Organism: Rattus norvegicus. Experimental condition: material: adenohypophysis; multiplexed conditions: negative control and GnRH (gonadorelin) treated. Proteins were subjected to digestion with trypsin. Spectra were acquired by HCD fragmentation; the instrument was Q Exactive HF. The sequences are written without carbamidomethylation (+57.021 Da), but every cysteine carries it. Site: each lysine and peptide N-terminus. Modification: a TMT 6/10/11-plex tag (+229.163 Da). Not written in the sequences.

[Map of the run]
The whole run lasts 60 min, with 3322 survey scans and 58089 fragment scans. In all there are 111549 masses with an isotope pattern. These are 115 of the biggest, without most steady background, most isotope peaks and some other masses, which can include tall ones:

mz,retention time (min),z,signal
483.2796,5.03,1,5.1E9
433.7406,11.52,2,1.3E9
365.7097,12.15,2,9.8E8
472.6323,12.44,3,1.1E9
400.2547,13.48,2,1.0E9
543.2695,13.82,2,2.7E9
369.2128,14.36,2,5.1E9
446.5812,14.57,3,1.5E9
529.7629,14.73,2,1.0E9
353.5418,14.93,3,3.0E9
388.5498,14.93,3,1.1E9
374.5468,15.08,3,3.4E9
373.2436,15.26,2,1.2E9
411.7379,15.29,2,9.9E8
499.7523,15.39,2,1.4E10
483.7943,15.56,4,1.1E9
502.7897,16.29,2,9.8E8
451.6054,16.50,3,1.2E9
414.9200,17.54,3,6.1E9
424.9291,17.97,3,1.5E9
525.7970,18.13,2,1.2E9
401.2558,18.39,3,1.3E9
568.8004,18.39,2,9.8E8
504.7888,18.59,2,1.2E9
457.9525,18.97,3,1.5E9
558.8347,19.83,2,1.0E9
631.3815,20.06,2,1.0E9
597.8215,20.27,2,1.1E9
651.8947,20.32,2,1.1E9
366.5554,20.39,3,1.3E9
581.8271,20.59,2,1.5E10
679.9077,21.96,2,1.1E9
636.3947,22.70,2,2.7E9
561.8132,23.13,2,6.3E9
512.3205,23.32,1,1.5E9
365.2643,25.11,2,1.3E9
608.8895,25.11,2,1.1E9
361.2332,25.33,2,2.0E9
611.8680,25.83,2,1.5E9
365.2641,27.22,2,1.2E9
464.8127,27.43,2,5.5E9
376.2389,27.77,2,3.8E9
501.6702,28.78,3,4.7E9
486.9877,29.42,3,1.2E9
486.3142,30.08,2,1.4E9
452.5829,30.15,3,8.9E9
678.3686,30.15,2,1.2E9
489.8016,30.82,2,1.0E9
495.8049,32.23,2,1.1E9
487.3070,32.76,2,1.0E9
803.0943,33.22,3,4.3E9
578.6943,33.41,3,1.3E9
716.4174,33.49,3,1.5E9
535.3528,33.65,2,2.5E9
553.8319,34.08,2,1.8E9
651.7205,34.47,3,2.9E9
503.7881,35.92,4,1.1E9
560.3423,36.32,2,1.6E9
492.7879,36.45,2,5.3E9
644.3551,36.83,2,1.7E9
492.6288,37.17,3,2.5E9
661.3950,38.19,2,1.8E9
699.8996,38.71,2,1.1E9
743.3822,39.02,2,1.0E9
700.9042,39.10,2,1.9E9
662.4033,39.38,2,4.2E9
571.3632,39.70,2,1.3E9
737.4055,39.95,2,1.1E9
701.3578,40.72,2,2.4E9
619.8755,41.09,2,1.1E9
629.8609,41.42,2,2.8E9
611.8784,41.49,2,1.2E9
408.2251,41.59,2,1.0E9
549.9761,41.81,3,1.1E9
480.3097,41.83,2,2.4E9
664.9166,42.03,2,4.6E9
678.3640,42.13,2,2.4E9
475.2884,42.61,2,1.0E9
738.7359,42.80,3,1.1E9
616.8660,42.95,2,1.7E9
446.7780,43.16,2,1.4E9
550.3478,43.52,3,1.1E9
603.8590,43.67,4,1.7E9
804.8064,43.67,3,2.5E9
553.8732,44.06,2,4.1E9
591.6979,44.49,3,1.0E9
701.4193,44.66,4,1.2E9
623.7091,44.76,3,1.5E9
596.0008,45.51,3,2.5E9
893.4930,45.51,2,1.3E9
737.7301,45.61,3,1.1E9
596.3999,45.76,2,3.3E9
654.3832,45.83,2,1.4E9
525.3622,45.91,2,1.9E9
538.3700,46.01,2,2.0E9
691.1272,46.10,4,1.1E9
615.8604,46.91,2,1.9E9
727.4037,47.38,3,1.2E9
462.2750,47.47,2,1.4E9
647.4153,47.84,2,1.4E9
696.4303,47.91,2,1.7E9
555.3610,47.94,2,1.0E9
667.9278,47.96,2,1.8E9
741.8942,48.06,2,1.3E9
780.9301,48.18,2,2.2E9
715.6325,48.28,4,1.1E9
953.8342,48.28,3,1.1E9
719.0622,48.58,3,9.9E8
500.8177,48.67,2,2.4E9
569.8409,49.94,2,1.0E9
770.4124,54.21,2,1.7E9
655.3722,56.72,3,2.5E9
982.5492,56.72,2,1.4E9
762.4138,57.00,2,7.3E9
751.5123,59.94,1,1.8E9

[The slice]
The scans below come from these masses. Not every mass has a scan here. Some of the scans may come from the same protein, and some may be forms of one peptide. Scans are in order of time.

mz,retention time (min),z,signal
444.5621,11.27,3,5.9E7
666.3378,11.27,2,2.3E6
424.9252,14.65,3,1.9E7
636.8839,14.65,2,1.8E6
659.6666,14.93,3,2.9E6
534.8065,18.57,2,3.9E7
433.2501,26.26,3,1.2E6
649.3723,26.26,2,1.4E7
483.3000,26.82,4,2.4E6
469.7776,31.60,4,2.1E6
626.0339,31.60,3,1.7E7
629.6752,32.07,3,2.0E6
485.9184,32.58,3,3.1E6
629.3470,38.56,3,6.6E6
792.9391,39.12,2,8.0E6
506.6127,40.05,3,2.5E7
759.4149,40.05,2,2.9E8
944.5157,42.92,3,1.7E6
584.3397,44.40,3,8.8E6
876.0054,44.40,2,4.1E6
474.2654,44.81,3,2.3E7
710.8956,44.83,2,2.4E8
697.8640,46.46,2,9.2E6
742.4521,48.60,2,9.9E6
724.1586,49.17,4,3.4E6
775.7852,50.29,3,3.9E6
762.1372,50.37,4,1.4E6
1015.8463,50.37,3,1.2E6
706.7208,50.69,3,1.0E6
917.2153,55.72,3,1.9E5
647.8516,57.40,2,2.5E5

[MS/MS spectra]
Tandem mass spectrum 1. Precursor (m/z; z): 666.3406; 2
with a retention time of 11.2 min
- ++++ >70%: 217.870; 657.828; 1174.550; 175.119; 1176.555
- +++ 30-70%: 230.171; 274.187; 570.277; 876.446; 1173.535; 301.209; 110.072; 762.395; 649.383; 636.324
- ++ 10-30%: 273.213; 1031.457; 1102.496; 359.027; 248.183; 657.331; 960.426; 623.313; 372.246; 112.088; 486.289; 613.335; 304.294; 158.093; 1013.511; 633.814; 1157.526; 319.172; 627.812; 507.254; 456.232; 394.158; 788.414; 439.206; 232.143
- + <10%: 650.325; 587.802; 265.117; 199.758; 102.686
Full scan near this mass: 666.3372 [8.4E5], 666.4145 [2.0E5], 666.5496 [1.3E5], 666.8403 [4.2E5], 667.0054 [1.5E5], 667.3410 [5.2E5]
Fragment ions:
175.119  y1 +R
232.143  y2 +G
319.172  y3 +S
456.232  y4 +H
570.277  y5 +N
960.426  y8 +NFE
1031.457  y9 +A
301.209  b1 +A
372.246  b2 +A
486.289  b3 +N
762.395  b5 +FE
876.446  b6 +N
1013.511  b7 +H
507.254  b7(2+)
158.093  y1-NH3
439.206  y4-NH3
273.213  a1
657.331  p-H2O(2+)
657.828  p-NH3(2+)
110.072  immonium H
112.088  immonium R-NH3
230.171  intact tag
Peptide matches: {"AANFENHSGR": 0.99}
Protein: Vinculin (Vcl, P85972)

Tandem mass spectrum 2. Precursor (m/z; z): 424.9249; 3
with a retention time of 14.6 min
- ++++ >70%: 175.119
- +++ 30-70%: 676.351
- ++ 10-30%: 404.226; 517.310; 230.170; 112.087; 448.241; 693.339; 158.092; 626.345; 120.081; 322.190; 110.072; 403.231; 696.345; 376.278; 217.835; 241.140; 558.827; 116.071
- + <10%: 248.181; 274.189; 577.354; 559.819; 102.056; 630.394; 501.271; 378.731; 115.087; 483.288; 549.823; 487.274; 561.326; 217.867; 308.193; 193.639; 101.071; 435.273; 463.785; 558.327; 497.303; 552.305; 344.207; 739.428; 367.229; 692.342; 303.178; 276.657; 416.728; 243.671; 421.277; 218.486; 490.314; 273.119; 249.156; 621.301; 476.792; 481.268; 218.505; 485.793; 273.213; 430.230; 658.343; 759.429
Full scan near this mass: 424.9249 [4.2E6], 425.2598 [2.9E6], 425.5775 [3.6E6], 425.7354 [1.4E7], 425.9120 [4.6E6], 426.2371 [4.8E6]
Fragment ions:
175.119  y1 +R
303.178  y2 +Q
404.226  y3 +T
517.310  y4 +L
630.394  y5 +L
759.429  y6 +E
193.639  b1(2+) +R
322.190  b3(2+) +QE
378.731  b4(2+) +L
435.273  b5(2+) +L
485.793  b6(2+) +T
549.823  b7(2+) +Q
158.092  y1-NH3
497.303  b2-NH3
249.156  b2-NH3(2+)
626.345  b3-NH3
739.428  b4-NH3
476.792  b6-H2O(2+)
101.071  immonium Q
102.056  immonium E
112.087  immonium R-NH3
230.170  intact tag
Peptide matches: {"RQELLTQR": 0.99}
Protein: Intersectin-1 (Itsn1, Q9WVE9)

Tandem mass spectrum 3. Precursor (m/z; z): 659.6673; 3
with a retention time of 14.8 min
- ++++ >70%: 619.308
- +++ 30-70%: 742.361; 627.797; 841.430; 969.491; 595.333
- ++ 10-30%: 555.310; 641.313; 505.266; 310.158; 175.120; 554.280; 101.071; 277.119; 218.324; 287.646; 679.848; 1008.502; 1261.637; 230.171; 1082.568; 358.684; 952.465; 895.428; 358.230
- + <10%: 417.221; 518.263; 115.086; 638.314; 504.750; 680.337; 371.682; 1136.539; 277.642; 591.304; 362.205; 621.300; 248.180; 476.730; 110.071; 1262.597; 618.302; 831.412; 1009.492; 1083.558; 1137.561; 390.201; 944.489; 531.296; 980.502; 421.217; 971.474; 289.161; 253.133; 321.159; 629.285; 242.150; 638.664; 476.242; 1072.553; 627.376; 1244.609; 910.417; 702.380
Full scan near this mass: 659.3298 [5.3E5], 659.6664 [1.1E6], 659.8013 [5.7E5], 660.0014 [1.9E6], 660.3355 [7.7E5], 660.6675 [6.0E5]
Fragment ions:
175.120  y1 +R
289.161  y2 +N
417.221  y3 +Q
554.280  y4 +H
277.642  y4(2+)
641.313  y5 +S
321.159  y5(2+)
742.361  y6 +T
371.682  y6(2+)
841.430  y7 +V
421.217  y7(2+)
969.491  y8 +Q
1082.568  y9 +I
679.848  y11(2+) +P(ox)Y
358.230  b1 +Q
505.266  b2 +M(ox)
619.308  b3 +N
895.428  b5 +P(ox)Y
1008.502  b6 +I
952.465  y8-NH3
476.242  y8-H2O(2+)
476.730  y8-NH3(2+)
555.310  b3-CH4SO
591.304  a3
242.150  internal-IQ
277.119  internal-P(ox)Y
390.201  internal-P(ox)YI
518.263  internal-P(ox)YIQ
101.071  immonium Q
110.071  immonium H
230.171  intact tag
Peptide matches: {"QM(ox)NP(ox)YIQVTSHQNR": 0.40, "something unlisted": 0.60}
Protein: Ubiquitin-like modifier-activating enzyme 1 (Uba1, Q5U300), if the peptide is right

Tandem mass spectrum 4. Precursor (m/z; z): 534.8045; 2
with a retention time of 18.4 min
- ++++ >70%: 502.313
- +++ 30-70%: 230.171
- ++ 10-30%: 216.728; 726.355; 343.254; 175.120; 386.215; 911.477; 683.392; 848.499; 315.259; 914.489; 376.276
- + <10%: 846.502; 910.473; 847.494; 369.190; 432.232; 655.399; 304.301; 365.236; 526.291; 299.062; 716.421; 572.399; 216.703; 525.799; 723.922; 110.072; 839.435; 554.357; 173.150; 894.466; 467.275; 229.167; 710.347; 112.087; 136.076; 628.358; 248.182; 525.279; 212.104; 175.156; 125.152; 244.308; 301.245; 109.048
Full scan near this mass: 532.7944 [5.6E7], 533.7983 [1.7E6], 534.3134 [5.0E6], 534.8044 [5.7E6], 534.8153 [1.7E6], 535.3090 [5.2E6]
Fragment ions:
175.120  y1 +R
386.215  y3 +PN
726.355  y6 +PNE
343.254  b1 +L
554.357  b3 +PN
683.392  b4 +E
369.190  y3-NH3
315.259  a1
655.399  a4
525.799  p-H2O(2+)
526.291  p-NH3(2+)
112.087  immonium R-NH3
230.171  intact tag
Peptide matches: {"LPNEPNR": 0.75, "something unlisted": 0.25}
Protein: dipeptidyl-peptidase IV (Dpp9, A0A8I6GBE0), if the peptide is right

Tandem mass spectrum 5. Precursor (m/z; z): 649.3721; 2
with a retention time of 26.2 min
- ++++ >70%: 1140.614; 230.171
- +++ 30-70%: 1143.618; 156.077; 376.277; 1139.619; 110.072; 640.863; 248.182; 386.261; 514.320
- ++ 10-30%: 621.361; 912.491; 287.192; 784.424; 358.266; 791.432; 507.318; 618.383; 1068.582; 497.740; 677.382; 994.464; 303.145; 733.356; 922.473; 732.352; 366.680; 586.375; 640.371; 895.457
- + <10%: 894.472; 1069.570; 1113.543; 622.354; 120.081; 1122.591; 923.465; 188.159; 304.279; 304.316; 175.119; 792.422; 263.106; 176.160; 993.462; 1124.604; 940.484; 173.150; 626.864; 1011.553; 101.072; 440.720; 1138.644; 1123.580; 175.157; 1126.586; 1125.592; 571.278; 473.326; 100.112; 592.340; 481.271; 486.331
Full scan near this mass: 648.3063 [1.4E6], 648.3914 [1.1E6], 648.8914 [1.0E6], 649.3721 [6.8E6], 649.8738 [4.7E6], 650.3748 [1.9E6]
Fragment ions:
376.277  y1 +K
507.318  y2 +M
621.361  y3 +N
784.424  y4 +Y
912.491  y5 +Q
1011.553  y6 +V
287.192  b1 +G
386.261  b2 +V
514.320  b3 +Q
677.382  b4 +Y
791.432  b5 +N
922.473  b6 +M
895.457  y5-NH3
358.266  a2
894.472  a6
640.371  p-H2O(2+)
640.863  p-NH3(2+)
101.072  immonium Q
230.171  intact tag
Peptide matches: {"GVQYNMK": 0.99}
Protein: Rab-like protein 6 (Rabl6, A6JT87)

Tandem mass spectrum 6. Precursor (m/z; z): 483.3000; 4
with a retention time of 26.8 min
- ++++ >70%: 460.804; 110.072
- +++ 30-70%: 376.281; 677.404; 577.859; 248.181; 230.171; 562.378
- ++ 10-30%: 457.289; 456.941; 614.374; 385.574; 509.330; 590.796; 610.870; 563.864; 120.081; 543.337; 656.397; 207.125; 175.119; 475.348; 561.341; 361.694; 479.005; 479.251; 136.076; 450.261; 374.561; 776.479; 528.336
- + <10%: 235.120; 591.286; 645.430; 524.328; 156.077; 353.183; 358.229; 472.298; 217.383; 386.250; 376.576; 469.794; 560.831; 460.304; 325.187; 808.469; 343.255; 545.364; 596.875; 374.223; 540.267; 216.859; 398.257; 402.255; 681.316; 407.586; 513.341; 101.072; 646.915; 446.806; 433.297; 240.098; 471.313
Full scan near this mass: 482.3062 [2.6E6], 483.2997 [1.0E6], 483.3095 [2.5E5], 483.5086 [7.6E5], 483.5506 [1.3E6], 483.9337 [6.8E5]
Fragment ions:
376.281  y1 +K
475.348  y2 +V
562.378  y3 +S
677.404  y4 +D
776.479  y5 +V
450.261  b2 +GY
460.804  b4(2+) +IK
509.330  b5(2+) +P
577.859  b6(2+) +H
385.574  b6(3+)
456.941  b8(3+) +VD
207.125  internal-PH-CO
235.120  internal-PH
110.072  immonium H
136.076  immonium Y
230.171  intact tag
Peptide matches: {"GYIKPHVDSVK": 0.99}
Protein: Alpha-ketoglutarate-dependent dioxygenase alkB homolog 7, mitochondrial (Alkbh7, M0R7T2)

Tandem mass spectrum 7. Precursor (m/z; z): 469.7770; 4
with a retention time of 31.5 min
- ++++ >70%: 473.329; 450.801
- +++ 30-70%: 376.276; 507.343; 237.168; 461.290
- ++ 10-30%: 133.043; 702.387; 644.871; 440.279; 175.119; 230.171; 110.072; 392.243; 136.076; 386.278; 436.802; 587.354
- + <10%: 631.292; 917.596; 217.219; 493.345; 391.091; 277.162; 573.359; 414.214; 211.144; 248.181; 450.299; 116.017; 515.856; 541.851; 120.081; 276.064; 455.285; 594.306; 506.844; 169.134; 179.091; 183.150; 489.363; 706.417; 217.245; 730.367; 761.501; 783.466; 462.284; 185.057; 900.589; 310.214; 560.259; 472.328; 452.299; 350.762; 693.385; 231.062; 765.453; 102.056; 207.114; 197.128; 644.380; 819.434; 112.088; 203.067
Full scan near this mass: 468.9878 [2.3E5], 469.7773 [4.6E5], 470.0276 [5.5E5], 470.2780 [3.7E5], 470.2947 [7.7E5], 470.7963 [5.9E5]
Fragment ions:
376.276  y1 +K
473.329  y2 +P
237.168  y2(2+)
350.762  b2(2+) +KI
386.278  b3(2+) +A
900.589  b4 +E
450.801  b4(2+)
507.343  b5(2+) +L
587.354  b6(2+) +C
644.871  b7(2+) +D
702.387  b8(2+) +D
693.385  b8-H2O(2+)
203.067  internal-DD-CO
231.062  internal-DD
276.064  internal-CD
391.091  internal-CDD
102.056  immonium E
133.043  immonium C(cam)
230.171  intact tag
Peptide matches: {"KIAELCDDPK": 0.99}
Protein: Vinculin (Vcl, P85972)

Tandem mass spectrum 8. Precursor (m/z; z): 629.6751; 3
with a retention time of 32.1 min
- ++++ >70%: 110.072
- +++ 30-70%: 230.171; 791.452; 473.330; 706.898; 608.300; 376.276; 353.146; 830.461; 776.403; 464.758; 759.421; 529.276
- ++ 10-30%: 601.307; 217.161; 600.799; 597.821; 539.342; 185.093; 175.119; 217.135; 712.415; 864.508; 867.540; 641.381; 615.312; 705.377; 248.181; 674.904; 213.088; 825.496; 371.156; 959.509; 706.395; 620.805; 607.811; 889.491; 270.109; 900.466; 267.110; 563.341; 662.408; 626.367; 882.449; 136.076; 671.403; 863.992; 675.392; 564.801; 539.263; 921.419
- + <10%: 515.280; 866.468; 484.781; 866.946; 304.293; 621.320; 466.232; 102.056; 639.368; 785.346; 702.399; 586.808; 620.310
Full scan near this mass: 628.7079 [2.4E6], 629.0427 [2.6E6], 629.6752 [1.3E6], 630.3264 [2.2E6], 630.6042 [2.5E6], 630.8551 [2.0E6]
Fragment ions:
376.276  y1 +K
539.342  y2 +Y
702.399  y3 +Y
759.421  y4 +G
830.461  y5 +A
959.509  y6 +E
563.341  b3 +GLY
662.408  b4 +V
791.452  b5 +E
464.758  b6(2+) +H
529.276  b7(2+) +E
564.801  b8(2+) +A
102.056  immonium E
110.072  immonium H
136.076  immonium Y
230.171  intact tag
Peptide matches: {"GLYVEHEAGYYK": 0.99}
Protein: von Willebrand factor (Vwf, F1M957)

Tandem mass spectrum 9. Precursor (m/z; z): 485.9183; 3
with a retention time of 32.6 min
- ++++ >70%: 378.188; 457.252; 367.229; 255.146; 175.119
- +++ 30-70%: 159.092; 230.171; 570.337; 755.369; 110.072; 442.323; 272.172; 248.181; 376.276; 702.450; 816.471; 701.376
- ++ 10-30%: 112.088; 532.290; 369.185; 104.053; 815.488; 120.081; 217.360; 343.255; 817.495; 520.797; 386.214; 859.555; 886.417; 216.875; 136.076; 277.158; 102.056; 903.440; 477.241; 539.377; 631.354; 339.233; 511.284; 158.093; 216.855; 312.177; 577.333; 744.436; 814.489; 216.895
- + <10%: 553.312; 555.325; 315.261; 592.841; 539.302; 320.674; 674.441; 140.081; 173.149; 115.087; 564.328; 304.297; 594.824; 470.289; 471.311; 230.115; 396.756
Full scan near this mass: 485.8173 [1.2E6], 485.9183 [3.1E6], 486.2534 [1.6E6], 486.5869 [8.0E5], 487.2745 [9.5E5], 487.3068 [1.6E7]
Fragment ions:
175.119  y1 +R
272.172  y2 +P
386.214  y3 +N
457.252  y4 +A
570.337  y5 +L
701.376  y6 +M
903.440  y8 +SD
367.229  b1 +H
553.312  b2 +W
277.158  b2(2+)
320.674  b3(2+) +S
755.369  b4 +D
378.188  b4(2+)
886.417  b5 +M
158.093  y1-NH3
255.146  y2-NH3
369.185  y3-NH3
339.233  a1
104.053  immonium M
110.072  immonium H
112.088  immonium R-NH3
159.092  immonium W
230.171  intact tag
Peptide matches: {"HWSDMLANPR": 0.99}
Protein: Synaptotagmin-1 (Syt1, P21707) (or a close relative)

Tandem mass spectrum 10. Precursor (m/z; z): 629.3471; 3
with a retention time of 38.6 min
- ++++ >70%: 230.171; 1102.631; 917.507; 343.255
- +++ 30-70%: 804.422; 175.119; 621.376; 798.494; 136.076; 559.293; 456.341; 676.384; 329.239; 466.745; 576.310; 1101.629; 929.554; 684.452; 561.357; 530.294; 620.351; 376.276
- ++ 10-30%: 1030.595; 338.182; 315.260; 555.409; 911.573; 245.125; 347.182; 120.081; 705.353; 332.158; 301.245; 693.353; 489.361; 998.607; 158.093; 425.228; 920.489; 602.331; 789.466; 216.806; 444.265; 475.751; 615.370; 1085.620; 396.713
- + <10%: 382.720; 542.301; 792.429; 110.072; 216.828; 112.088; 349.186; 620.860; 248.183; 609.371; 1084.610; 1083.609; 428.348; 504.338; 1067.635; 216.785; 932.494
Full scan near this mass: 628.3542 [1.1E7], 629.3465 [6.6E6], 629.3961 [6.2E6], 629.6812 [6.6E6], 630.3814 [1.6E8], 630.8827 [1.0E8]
Fragment ions:
376.276  y1 +K
504.338  y2 +Q
561.357  y3 +G
676.384  y4 +D
789.466  y5 +L
530.294  b2 +YH
693.353  b3 +Y
347.182  b3(2+)
792.429  b4 +V
396.713  b4(2+)
425.228  b5(2+) +G
475.751  b6(2+) +T
466.745  b6-H2O(2+)
110.072  immonium H
120.081  immonium F
136.076  immonium Y
230.171  intact tag
Peptide matches: {"YHYVGTFLDGQK": 0.99}
Protein: Peptidyl-prolyl cis-trans isomerase FKBP9 (Fkbp9, Q66H94)

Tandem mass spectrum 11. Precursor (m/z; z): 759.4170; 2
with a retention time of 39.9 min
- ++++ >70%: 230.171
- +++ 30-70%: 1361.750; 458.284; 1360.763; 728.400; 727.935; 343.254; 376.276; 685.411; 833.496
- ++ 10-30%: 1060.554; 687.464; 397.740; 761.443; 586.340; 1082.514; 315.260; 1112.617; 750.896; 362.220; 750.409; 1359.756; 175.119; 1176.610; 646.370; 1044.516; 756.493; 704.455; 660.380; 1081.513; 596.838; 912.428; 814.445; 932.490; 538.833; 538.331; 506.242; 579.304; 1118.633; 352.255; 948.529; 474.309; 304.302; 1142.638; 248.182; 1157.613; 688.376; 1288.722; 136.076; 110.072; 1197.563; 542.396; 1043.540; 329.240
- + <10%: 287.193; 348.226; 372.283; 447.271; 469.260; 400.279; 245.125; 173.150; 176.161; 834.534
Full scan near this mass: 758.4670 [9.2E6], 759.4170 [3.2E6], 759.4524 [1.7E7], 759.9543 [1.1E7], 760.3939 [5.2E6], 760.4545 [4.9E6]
Fragment ions:
175.119  y1 +R
474.309  y4 +IVS
932.490  y8
1060.554  y9 +Q
343.254  b1 +L
458.284  b2 +D
586.340  b3 +Q
814.445  b5 +PM
1044.516  b7 +TE
1157.613  b8 +I
245.125  y2-NH3
1043.540  y9-NH3
315.260  a1
750.409  p-H2O(2+)
750.896  p-NH3(2+)
230.171  intact tag
Peptide matches: {"LDQPMTEIVSR": 0.99}
Protein: Ubiquitin-like modifier-activating enzyme 1 (Uba1, Q5U300)
Looks chimeric with: GLGLDESGLAK, 2+, precursor 759.45. Ions: y1 376.276, b2 400.279, b5 685.411, y5 704.455, y6 833.496, y7 948.529, y9 1118.633

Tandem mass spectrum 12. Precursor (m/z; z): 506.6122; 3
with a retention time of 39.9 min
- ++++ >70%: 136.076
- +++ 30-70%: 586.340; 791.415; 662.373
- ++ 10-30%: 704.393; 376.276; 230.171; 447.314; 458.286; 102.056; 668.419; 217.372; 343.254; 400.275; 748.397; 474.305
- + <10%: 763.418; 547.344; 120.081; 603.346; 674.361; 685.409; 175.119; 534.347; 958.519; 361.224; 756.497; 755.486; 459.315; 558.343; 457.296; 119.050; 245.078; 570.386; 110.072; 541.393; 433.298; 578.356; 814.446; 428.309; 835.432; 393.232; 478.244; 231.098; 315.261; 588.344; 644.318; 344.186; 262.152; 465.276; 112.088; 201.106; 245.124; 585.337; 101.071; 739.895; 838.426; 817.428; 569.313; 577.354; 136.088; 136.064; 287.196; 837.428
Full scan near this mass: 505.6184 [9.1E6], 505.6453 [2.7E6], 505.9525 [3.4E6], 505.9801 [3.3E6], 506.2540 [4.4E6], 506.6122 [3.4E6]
The same neutral mass as scan 11, at another charge and at about the same time. Shared peaks include scan 11's b1, b2, b3, b5, y1 and y4.
Fragment ions:
175.119  y1 +R
262.152  y2 +S
361.224  y3 +V
474.305  y4 +I
603.346  y5 +E
704.393  y6 +T
835.432  y7 +M
343.254  b1 +L
458.286  b2 +D
586.340  b3 +Q
814.446  b5 +PM
245.124  y2-NH3
585.337  y5-H2O
817.428  y7-H2O
569.313  b3-NH3
315.261  a1
558.343  a3
101.071  immonium Q
102.056  immonium E
112.088  immonium R-NH3
230.171  intact tag
Peptide matches: {"LDQPMTEIVSR": 0.99}
Protein: Ubiquitin-like modifier-activating enzyme 1 (Uba1, Q5U300)

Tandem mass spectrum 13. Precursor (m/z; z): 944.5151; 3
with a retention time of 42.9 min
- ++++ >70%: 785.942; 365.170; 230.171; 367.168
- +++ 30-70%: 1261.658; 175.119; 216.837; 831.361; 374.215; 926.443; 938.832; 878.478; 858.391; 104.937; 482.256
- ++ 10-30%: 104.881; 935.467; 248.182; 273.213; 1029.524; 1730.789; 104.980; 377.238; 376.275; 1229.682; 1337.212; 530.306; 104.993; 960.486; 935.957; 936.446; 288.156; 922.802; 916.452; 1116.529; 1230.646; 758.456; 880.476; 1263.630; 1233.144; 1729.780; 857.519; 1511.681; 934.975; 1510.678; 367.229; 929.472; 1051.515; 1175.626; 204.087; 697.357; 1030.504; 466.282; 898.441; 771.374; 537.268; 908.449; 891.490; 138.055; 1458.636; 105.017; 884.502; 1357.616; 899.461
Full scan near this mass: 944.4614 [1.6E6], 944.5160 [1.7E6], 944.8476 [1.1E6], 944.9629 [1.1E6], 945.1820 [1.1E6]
Fragment ions:
175.119  y1 +R
374.215  y3 +QA
1051.515  y10
1261.658  y12 +PI
1175.626  y19(2+)
1233.144  y20(2+) +D
367.229  b1 +H
482.256  b2 +D
785.942  b9(2+)
938.832  p-NH3(3+)
230.171  intact tag
Peptide matches: {"HDQQFQSLKPISGFITGDQAR": 0.90}
Protein: Intersectin-1 (Itsn1, Q9WVE9)
Looks chimeric with: FCSFSPCIEQVQR, 2+, precursor 943.96. Ions: y4 530.306, b2 537.268, b4 771.374, b9 1357.616, y12 1510.678

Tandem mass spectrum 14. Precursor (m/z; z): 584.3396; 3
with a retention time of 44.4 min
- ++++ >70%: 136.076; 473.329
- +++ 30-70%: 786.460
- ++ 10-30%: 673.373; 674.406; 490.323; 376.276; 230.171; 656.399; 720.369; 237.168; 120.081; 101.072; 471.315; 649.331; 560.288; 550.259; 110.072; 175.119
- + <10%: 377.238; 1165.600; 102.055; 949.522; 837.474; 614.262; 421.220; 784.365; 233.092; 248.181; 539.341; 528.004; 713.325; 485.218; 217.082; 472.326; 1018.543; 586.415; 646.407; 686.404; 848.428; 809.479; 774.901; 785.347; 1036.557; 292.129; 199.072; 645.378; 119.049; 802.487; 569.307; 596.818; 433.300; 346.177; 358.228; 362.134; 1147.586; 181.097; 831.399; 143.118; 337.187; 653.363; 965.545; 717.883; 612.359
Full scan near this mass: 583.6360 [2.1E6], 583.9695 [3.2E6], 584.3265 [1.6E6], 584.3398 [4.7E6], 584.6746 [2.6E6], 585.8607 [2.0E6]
Fragment ions:
376.276  y1 +K
473.329  y2 +P
237.168  y2(2+)
586.415  y3 +I
358.228  y4(2+) +E
802.487  y5 +S
965.545  y6 +Y
560.288  b3 +ENS
673.373  b4 +L
786.460  b5 +L
949.522  b6 +Y
1036.557  b7 +S
1165.600  b8 +E
1018.543  b7-H2O
1147.586  b8-H2O
645.378  a4
199.072  internal-SE-H2O
217.082  internal-SE
102.055  immonium E
136.076  immonium Y
230.171  intact tag
Peptide matches: {"ENSLLYSEIPK": 0.99}
Protein: dipeptidyl-peptidase IV (Dpp9, A0A8I6GBE0)

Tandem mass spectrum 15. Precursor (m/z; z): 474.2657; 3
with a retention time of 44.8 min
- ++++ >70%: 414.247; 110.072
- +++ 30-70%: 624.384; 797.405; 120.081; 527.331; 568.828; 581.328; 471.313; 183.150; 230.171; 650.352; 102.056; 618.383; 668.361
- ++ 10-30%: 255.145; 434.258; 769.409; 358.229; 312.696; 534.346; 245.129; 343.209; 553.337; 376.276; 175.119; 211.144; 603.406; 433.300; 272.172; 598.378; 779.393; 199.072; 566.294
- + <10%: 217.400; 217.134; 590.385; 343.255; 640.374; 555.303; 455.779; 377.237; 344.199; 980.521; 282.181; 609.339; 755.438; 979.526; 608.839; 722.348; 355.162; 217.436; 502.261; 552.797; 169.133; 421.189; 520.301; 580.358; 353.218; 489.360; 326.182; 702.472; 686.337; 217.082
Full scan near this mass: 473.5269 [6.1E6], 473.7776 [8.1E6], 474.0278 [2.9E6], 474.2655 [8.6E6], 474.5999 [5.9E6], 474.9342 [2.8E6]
Fragment ions:
175.119  y1 +R
272.172  y2 +P
343.209  y3 +A
414.247  y4 +A
527.331  y5 +L
624.384  y6 +P
312.696  y6(2+)
377.237  b1 +F
434.258  b2 +G
581.328  b3 +F
668.361  b4 +S
797.405  b5 +E
255.145  y2-NH3
326.182  y3-NH3
650.352  b4-H2O
779.393  b5-H2O
553.337  a3
769.409  a5
183.150  internal-PL-CO
199.072  internal-SE-H2O
211.144  internal-PL
217.082  internal-SE
282.181  internal-PLA
353.218  internal-PLAA
102.056  immonium E
120.081  immonium F
230.171  intact tag
Peptide matches: {"FGFSEPLAAPR": 0.99}
Protein: Ubiquitin-like modifier-activating enzyme 1 (Uba1, Q5U300)

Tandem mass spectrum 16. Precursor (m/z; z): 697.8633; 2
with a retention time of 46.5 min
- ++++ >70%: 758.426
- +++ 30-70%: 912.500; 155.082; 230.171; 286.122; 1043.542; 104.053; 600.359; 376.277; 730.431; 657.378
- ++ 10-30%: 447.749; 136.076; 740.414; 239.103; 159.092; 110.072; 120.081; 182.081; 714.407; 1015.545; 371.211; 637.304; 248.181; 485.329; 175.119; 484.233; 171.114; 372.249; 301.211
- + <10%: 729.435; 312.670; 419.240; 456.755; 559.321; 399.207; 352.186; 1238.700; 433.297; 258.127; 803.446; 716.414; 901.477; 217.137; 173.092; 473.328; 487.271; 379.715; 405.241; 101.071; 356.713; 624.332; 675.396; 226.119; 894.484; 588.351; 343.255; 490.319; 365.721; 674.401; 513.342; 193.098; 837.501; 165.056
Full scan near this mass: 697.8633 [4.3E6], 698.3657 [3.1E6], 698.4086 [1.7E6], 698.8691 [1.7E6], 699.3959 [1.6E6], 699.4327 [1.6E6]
Fragment ions:
182.081  y1 +Y
239.103  y2 +G
352.186  y3 +I
637.304  y6 +PGM
301.211  b1 +A
372.249  b2 +A
485.329  b3 +L
600.359  b4 +D
657.378  b5 +G
758.426  b6 +T
912.500  b8 +PG
1043.542  b9 +M
740.414  b6-H2O
894.484  b8-H2O
730.431  a6
1015.545  a9
155.082  internal-PG
171.114  internal-IG
286.122  internal-PGM
399.207  internal-PGMI
104.053  immonium M
136.076  immonium Y
230.171  intact tag
Peptide matches: {"AALDGTPGMIGY": 0.99}
Protein: Dihydropteridine reductase (Qdpr, P11348)

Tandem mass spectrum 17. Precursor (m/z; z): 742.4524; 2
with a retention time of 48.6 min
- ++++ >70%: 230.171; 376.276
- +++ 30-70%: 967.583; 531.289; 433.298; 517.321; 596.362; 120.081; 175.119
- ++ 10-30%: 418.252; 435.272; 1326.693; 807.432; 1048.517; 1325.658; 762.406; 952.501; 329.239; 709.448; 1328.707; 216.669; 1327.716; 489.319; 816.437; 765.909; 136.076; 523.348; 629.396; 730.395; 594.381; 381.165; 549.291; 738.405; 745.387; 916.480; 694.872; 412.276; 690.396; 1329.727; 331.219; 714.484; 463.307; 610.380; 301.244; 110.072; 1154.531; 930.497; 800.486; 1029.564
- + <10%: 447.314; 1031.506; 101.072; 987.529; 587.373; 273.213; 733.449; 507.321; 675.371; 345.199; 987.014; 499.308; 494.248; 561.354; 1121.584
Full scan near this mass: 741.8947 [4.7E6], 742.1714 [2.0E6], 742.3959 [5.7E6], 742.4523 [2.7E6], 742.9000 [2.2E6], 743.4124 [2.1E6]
Fragment ions:
376.276  y1 +K
463.307  y2 +S
610.380  y3 +F
967.583  y6 +PFL
331.219  b1 +T
418.252  b2 +S
517.321  b3 +V
499.308  b3-H2O
596.362  b4-H2O
489.319  a3
733.449  p-H2O(2+)
120.081  immonium F
230.171  intact tag
Peptide matches: {"TSVPFLFSK": 0.99}
Protein: Tripartite motif-containing 66 (Trim66, F1M6Z0)

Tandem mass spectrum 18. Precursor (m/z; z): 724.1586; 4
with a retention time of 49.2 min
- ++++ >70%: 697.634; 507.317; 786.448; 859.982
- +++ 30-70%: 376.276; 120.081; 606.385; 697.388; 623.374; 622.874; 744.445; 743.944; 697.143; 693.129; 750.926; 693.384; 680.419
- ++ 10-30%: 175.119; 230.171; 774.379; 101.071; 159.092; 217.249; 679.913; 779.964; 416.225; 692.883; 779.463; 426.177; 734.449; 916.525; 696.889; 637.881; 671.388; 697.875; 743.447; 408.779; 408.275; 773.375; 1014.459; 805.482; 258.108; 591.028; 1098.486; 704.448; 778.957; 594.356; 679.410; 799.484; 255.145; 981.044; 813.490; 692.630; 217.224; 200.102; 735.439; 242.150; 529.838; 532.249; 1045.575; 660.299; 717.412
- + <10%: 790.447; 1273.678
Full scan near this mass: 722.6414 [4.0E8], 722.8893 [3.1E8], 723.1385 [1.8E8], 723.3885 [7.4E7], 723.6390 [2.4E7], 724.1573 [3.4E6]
Fragment ions:
376.276  y1 +K
507.317  y2 +M
606.385  y3 +V
734.449  y4 +Q
805.482  y5 +A
697.388  y10(2+)
637.881  b8(2+)
750.926  b10(2+) +PE
786.448  b11(2+) +A
859.982  b12(2+) +F
916.525  b13(2+) +L
717.412  y4-NH3
101.071  immonium Q
120.081  immonium F
230.171  intact tag
Peptide matches: {"TLKPGTMSPEAFLQEAQVMK": 0.99}
Protein: Proto-oncogene tyrosine-protein kinase Src (Src, Q9WUD9)

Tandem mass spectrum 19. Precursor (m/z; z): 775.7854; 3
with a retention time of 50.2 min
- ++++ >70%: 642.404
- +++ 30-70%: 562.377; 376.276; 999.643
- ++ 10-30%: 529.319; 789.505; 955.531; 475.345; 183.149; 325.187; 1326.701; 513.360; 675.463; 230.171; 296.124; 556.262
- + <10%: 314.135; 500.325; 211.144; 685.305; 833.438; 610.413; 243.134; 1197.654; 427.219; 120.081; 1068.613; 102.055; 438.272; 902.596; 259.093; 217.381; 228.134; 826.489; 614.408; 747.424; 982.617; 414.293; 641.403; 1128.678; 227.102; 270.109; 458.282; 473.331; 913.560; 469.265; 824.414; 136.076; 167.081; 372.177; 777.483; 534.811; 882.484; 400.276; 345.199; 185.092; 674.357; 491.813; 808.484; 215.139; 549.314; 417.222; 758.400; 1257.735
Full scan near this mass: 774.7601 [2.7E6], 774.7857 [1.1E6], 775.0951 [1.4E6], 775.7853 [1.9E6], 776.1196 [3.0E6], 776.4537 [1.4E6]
Fragment ions:
376.276  y1 +K
475.345  y2 +V
562.377  y3 +S
675.463  y4 +L
789.505  y5 +N
902.596  y6 +I
999.643  y7 +P
500.325  y7(2+)
1128.678  y8 +E
1257.735  y9 +E
345.199  b1 +D
458.282  b2 +L
529.319  b3 +A
642.404  b4 +I
826.489  b6 +PS
955.531  b7 +E
1068.613  b8 +L
1197.654  b9 +E
1326.701  b10 +E
982.617  y7-NH3
491.813  y7-NH3(2+)
808.484  b6-H2O
614.408  a4
167.081  internal-PS-H2O
183.149  internal-IP-CO
185.092  internal-PS
211.144  internal-IP
215.139  internal-EL-CO
227.102  internal-EP
228.134  internal-IN
243.134  internal-EL
259.093  internal-EE
296.124  internal-PSE-H2O
314.135  internal-PSE
325.187  internal-PIN
372.177  internal-ELE
427.219  internal-IPSE
438.272  internal-PINL
556.262  internal-PSELE
685.305  internal-PSELEE
102.055  immonium E
230.171  intact tag
Peptide matches: {"DLAIPSELEEPINLSVK": 0.99}
Protein: Tripartite motif-containing 66 (Trim66, F1M6Z0)

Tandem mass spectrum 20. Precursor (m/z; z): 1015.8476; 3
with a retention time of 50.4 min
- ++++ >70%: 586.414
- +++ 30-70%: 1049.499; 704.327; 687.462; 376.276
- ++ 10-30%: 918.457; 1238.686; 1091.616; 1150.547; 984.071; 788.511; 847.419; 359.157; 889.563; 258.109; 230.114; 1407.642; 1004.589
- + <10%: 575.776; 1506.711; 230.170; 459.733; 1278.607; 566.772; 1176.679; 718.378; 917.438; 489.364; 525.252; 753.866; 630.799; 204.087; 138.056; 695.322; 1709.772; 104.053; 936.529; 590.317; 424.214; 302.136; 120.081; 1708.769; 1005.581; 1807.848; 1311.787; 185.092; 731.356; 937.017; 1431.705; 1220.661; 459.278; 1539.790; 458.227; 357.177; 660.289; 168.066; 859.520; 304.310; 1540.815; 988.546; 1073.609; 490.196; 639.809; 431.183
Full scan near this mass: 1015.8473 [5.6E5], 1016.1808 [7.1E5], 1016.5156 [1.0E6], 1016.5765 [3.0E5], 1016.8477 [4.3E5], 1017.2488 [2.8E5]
Fragment ions:
376.276  y1 +K
489.364  y2 +I
586.414  y3 +P
687.462  y4 +T
788.511  y5 +T
889.563  y6 +T
1004.589  y7 +D
1091.616  y8 +S
1238.686  y9 +F
459.278  b2 +TQ
590.317  b3 +M
718.378  b4 +Q
847.419  b5 +E
918.457  b6 +A
1049.499  b7 +M
1150.547  b8 +T
1278.607  b9 +Q
1407.642  b10 +E
1506.711  b11 +V
1708.769  b13 +SD
1807.848  b14 +V
1073.609  y8-H2O
1220.661  y9-H2O
230.114  internal-TQ
258.109  internal-QE
302.136  internal-VSD
357.177  internal-QEV
359.157  internal-TQE
458.227  internal-TQEV
490.196  internal-MTQE
104.053  immonium M
120.081  immonium F
230.170  intact tag
1709.772  b13 isotope
Peptide matches: {"TQMQEAMTQEVSDVFSDTTTPIK": 0.99}
Protein: Vinculin (Vcl, P85972)

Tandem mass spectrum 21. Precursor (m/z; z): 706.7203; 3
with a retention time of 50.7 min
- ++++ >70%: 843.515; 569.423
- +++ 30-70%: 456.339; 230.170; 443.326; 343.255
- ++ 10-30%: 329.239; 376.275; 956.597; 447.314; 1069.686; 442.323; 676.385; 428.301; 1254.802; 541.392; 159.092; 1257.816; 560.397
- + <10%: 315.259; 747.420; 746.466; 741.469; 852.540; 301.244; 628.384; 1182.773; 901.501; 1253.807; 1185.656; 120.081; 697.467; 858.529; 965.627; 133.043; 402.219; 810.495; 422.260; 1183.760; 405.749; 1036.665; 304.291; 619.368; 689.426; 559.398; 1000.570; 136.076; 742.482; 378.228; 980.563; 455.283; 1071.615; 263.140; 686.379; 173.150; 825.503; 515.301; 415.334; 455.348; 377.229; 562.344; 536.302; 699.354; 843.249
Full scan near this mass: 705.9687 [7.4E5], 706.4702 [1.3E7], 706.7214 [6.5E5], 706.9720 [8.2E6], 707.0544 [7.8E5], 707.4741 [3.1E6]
Fragment ions:
376.275  y1 +K
447.314  y2 +A
562.344  y3 +N(deam)
619.368  y4 +G
676.385  y5 +G
747.420  y6 +A
329.239  b1 +V
515.301  b3 +DA
628.384  b4 +I
741.469  b5 +L
901.501  b6 +C
1000.570  b7 +V
1071.615  b8 +A
1185.656  b10 +GG
301.244  a1
133.043  immonium C(cam)
159.092  immonium W
230.170  intact tag
Peptide matches: {"VDAILCVAGGWAGGN(deam)AK": 0.99}
Protein: Dihydropteridine reductase (Qdpr, P11348)

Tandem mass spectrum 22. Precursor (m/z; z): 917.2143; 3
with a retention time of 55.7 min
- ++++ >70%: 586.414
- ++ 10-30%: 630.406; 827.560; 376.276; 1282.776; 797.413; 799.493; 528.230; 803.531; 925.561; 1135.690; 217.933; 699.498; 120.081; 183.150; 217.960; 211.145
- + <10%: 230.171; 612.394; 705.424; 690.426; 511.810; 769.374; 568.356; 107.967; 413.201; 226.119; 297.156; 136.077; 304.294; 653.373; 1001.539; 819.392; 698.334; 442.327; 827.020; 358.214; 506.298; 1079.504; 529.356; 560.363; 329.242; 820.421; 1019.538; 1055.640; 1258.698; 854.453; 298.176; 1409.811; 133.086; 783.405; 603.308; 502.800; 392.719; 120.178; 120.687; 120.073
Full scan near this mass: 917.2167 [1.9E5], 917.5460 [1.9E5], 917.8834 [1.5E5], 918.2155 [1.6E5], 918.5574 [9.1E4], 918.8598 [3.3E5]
Fragment ions:
376.276  y1 +K
586.414  y3 +PI
699.498  y4 +I
827.560  y6 +GA
329.242  b1 +V
442.327  b2 +I
529.356  b3 +S
630.406  b4 +T
925.561  b7 +PPT
1135.690  b9 +PI
1282.776  b10 +F
612.394  b4-H2O
183.150  internal-PI-CO
211.145  internal-PI
298.176  internal-PIS
358.214  internal-PIF
506.298  internal-PPTPI
528.230  internal-PISDD
568.356  internal-PIFPI
653.373  internal-PPTPIF
120.081  immonium F
230.171  intact tag
Peptide matches: {"VISTPPTPIFPISDDIGAIPIK": 0.99}
Protein: Receptor-type tyrosine-protein phosphatase zeta (Ptprz1, Q62656)

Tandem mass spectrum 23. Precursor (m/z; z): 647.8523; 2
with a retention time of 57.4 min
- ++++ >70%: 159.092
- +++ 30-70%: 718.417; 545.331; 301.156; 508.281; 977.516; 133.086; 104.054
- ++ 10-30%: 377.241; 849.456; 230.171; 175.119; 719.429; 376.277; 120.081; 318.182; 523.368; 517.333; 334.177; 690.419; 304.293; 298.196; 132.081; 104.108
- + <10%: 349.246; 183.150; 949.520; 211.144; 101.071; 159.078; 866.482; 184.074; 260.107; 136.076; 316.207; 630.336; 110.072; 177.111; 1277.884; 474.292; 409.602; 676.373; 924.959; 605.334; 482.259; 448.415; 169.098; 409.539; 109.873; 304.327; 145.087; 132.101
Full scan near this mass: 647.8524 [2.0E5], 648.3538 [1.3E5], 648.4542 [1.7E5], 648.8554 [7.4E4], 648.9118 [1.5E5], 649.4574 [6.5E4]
Fragment ions:
132.101  y1 +L
318.182  y2 +W
377.241  b1 +F
508.281  b2 +M
605.334  b3 +P
718.417  b4 +I
849.456  b5 +M
977.516  b6 +Q
349.246  a1
690.419  a4
949.520  a6
183.150  internal-PI-CO
211.144  internal-PI
260.107  internal-MQ
101.071  immonium Q
104.054  immonium M
120.081  immonium F
159.092  immonium W
230.171  intact tag
Peptide matches: {"FMPIMQWL": 0.99}
Protein: Ubiquitin-like modifier-activating enzyme 1 (Uba1, Q5U300)

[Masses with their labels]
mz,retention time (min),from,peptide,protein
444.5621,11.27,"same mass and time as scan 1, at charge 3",AANFENHSGR,Vcl
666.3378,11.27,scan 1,AANFENHSGR,Vcl
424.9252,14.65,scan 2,RQELLTQR,Itsn1
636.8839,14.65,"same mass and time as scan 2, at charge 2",RQELLTQR,Itsn1
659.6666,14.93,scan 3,QM(ox)NP(ox)YIQVTSHQNR (only a guess),"Uba1, if the peptide is right"
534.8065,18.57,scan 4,LPNEPNR (uncertain),"Dpp9, if the peptide is right"
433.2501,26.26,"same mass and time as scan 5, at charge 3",GVQYNMK,Rabl6
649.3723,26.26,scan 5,GVQYNMK,Rabl6
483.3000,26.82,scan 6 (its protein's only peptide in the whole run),GYIKPHVDSVK,Alkbh7 (rests on one peptide)
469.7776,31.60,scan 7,KIAELCDDPK,Vcl
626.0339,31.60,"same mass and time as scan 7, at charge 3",KIAELCDDPK,Vcl
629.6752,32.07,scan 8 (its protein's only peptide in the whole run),GLYVEHEAGYYK,Vwf (rests on one peptide)
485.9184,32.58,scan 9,HWSDMLANPR,Syt1 (or a close relative)
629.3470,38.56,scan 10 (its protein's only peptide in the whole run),YHYVGTFLDGQK,Fkbp9 (rests on one peptide)
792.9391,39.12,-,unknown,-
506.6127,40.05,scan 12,LDQPMTEIVSR,Uba1
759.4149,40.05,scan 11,LDQPMTEIVSR,Uba1
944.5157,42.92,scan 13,HDQQFQSLKPISGFITGDQAR,Itsn1
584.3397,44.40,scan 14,ENSLLYSEIPK,Dpp9
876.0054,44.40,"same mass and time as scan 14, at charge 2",ENSLLYSEIPK,Dpp9
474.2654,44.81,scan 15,FGFSEPLAAPR,Uba1
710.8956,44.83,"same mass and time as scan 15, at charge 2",FGFSEPLAAPR,Uba1
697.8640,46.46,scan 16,AALDGTPGMIGY,Qdpr
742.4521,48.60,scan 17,TSVPFLFSK,Trim66
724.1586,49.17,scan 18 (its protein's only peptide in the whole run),TLKPGTMSPEAFLQEAQVMK,Src (rests on one peptide)
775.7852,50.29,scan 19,DLAIPSELEEPINLSVK,Trim66
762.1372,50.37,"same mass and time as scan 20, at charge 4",TQMQEAMTQEVSDVFSDTTTPIK,Vcl
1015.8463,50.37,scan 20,TQMQEAMTQEVSDVFSDTTTPIK,Vcl
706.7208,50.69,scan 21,VDAILCVAGGWAGGN(deam)AK,Qdpr
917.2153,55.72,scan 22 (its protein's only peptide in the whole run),VISTPPTPIFPISDDIGAIPIK,Ptprz1 (rests on one peptide)
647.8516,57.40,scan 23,FMPIMQWL,Uba1

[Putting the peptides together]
- Scans 1, 7 and 20: 3 peptides of Vinculin (Vcl, P85972). These scans cover residues 417-426, 585-607 and 630-639 of its 1066 residues.
- Scans 2 and 13: 2 peptides of Intersectin-1 (Itsn1, Q9WVE9). These scans cover residues 25-45 and 453-460 of its 1713 residues.
- Scans 11, 12, 15 and 23: 3 peptides of Ubiquitin-like modifier-activating enzyme 1 (Uba1, Q5U300). These scans cover residues 417-424, 934-944 and 1011-1021 of its 1058 residues. Scan 3 may belong here too.
- Scans 16 and 21: 2 peptides of Dihydropteridine reductase (Qdpr, P11348). These scans cover residues 77-93 and 136-147 of its 241 residues.
- Scans 17 and 19: 2 peptides of Tripartite motif-containing 66 (Trim66, F1M6Z0). These scans cover residues 318-326 and 926-942 of its 1354 residues.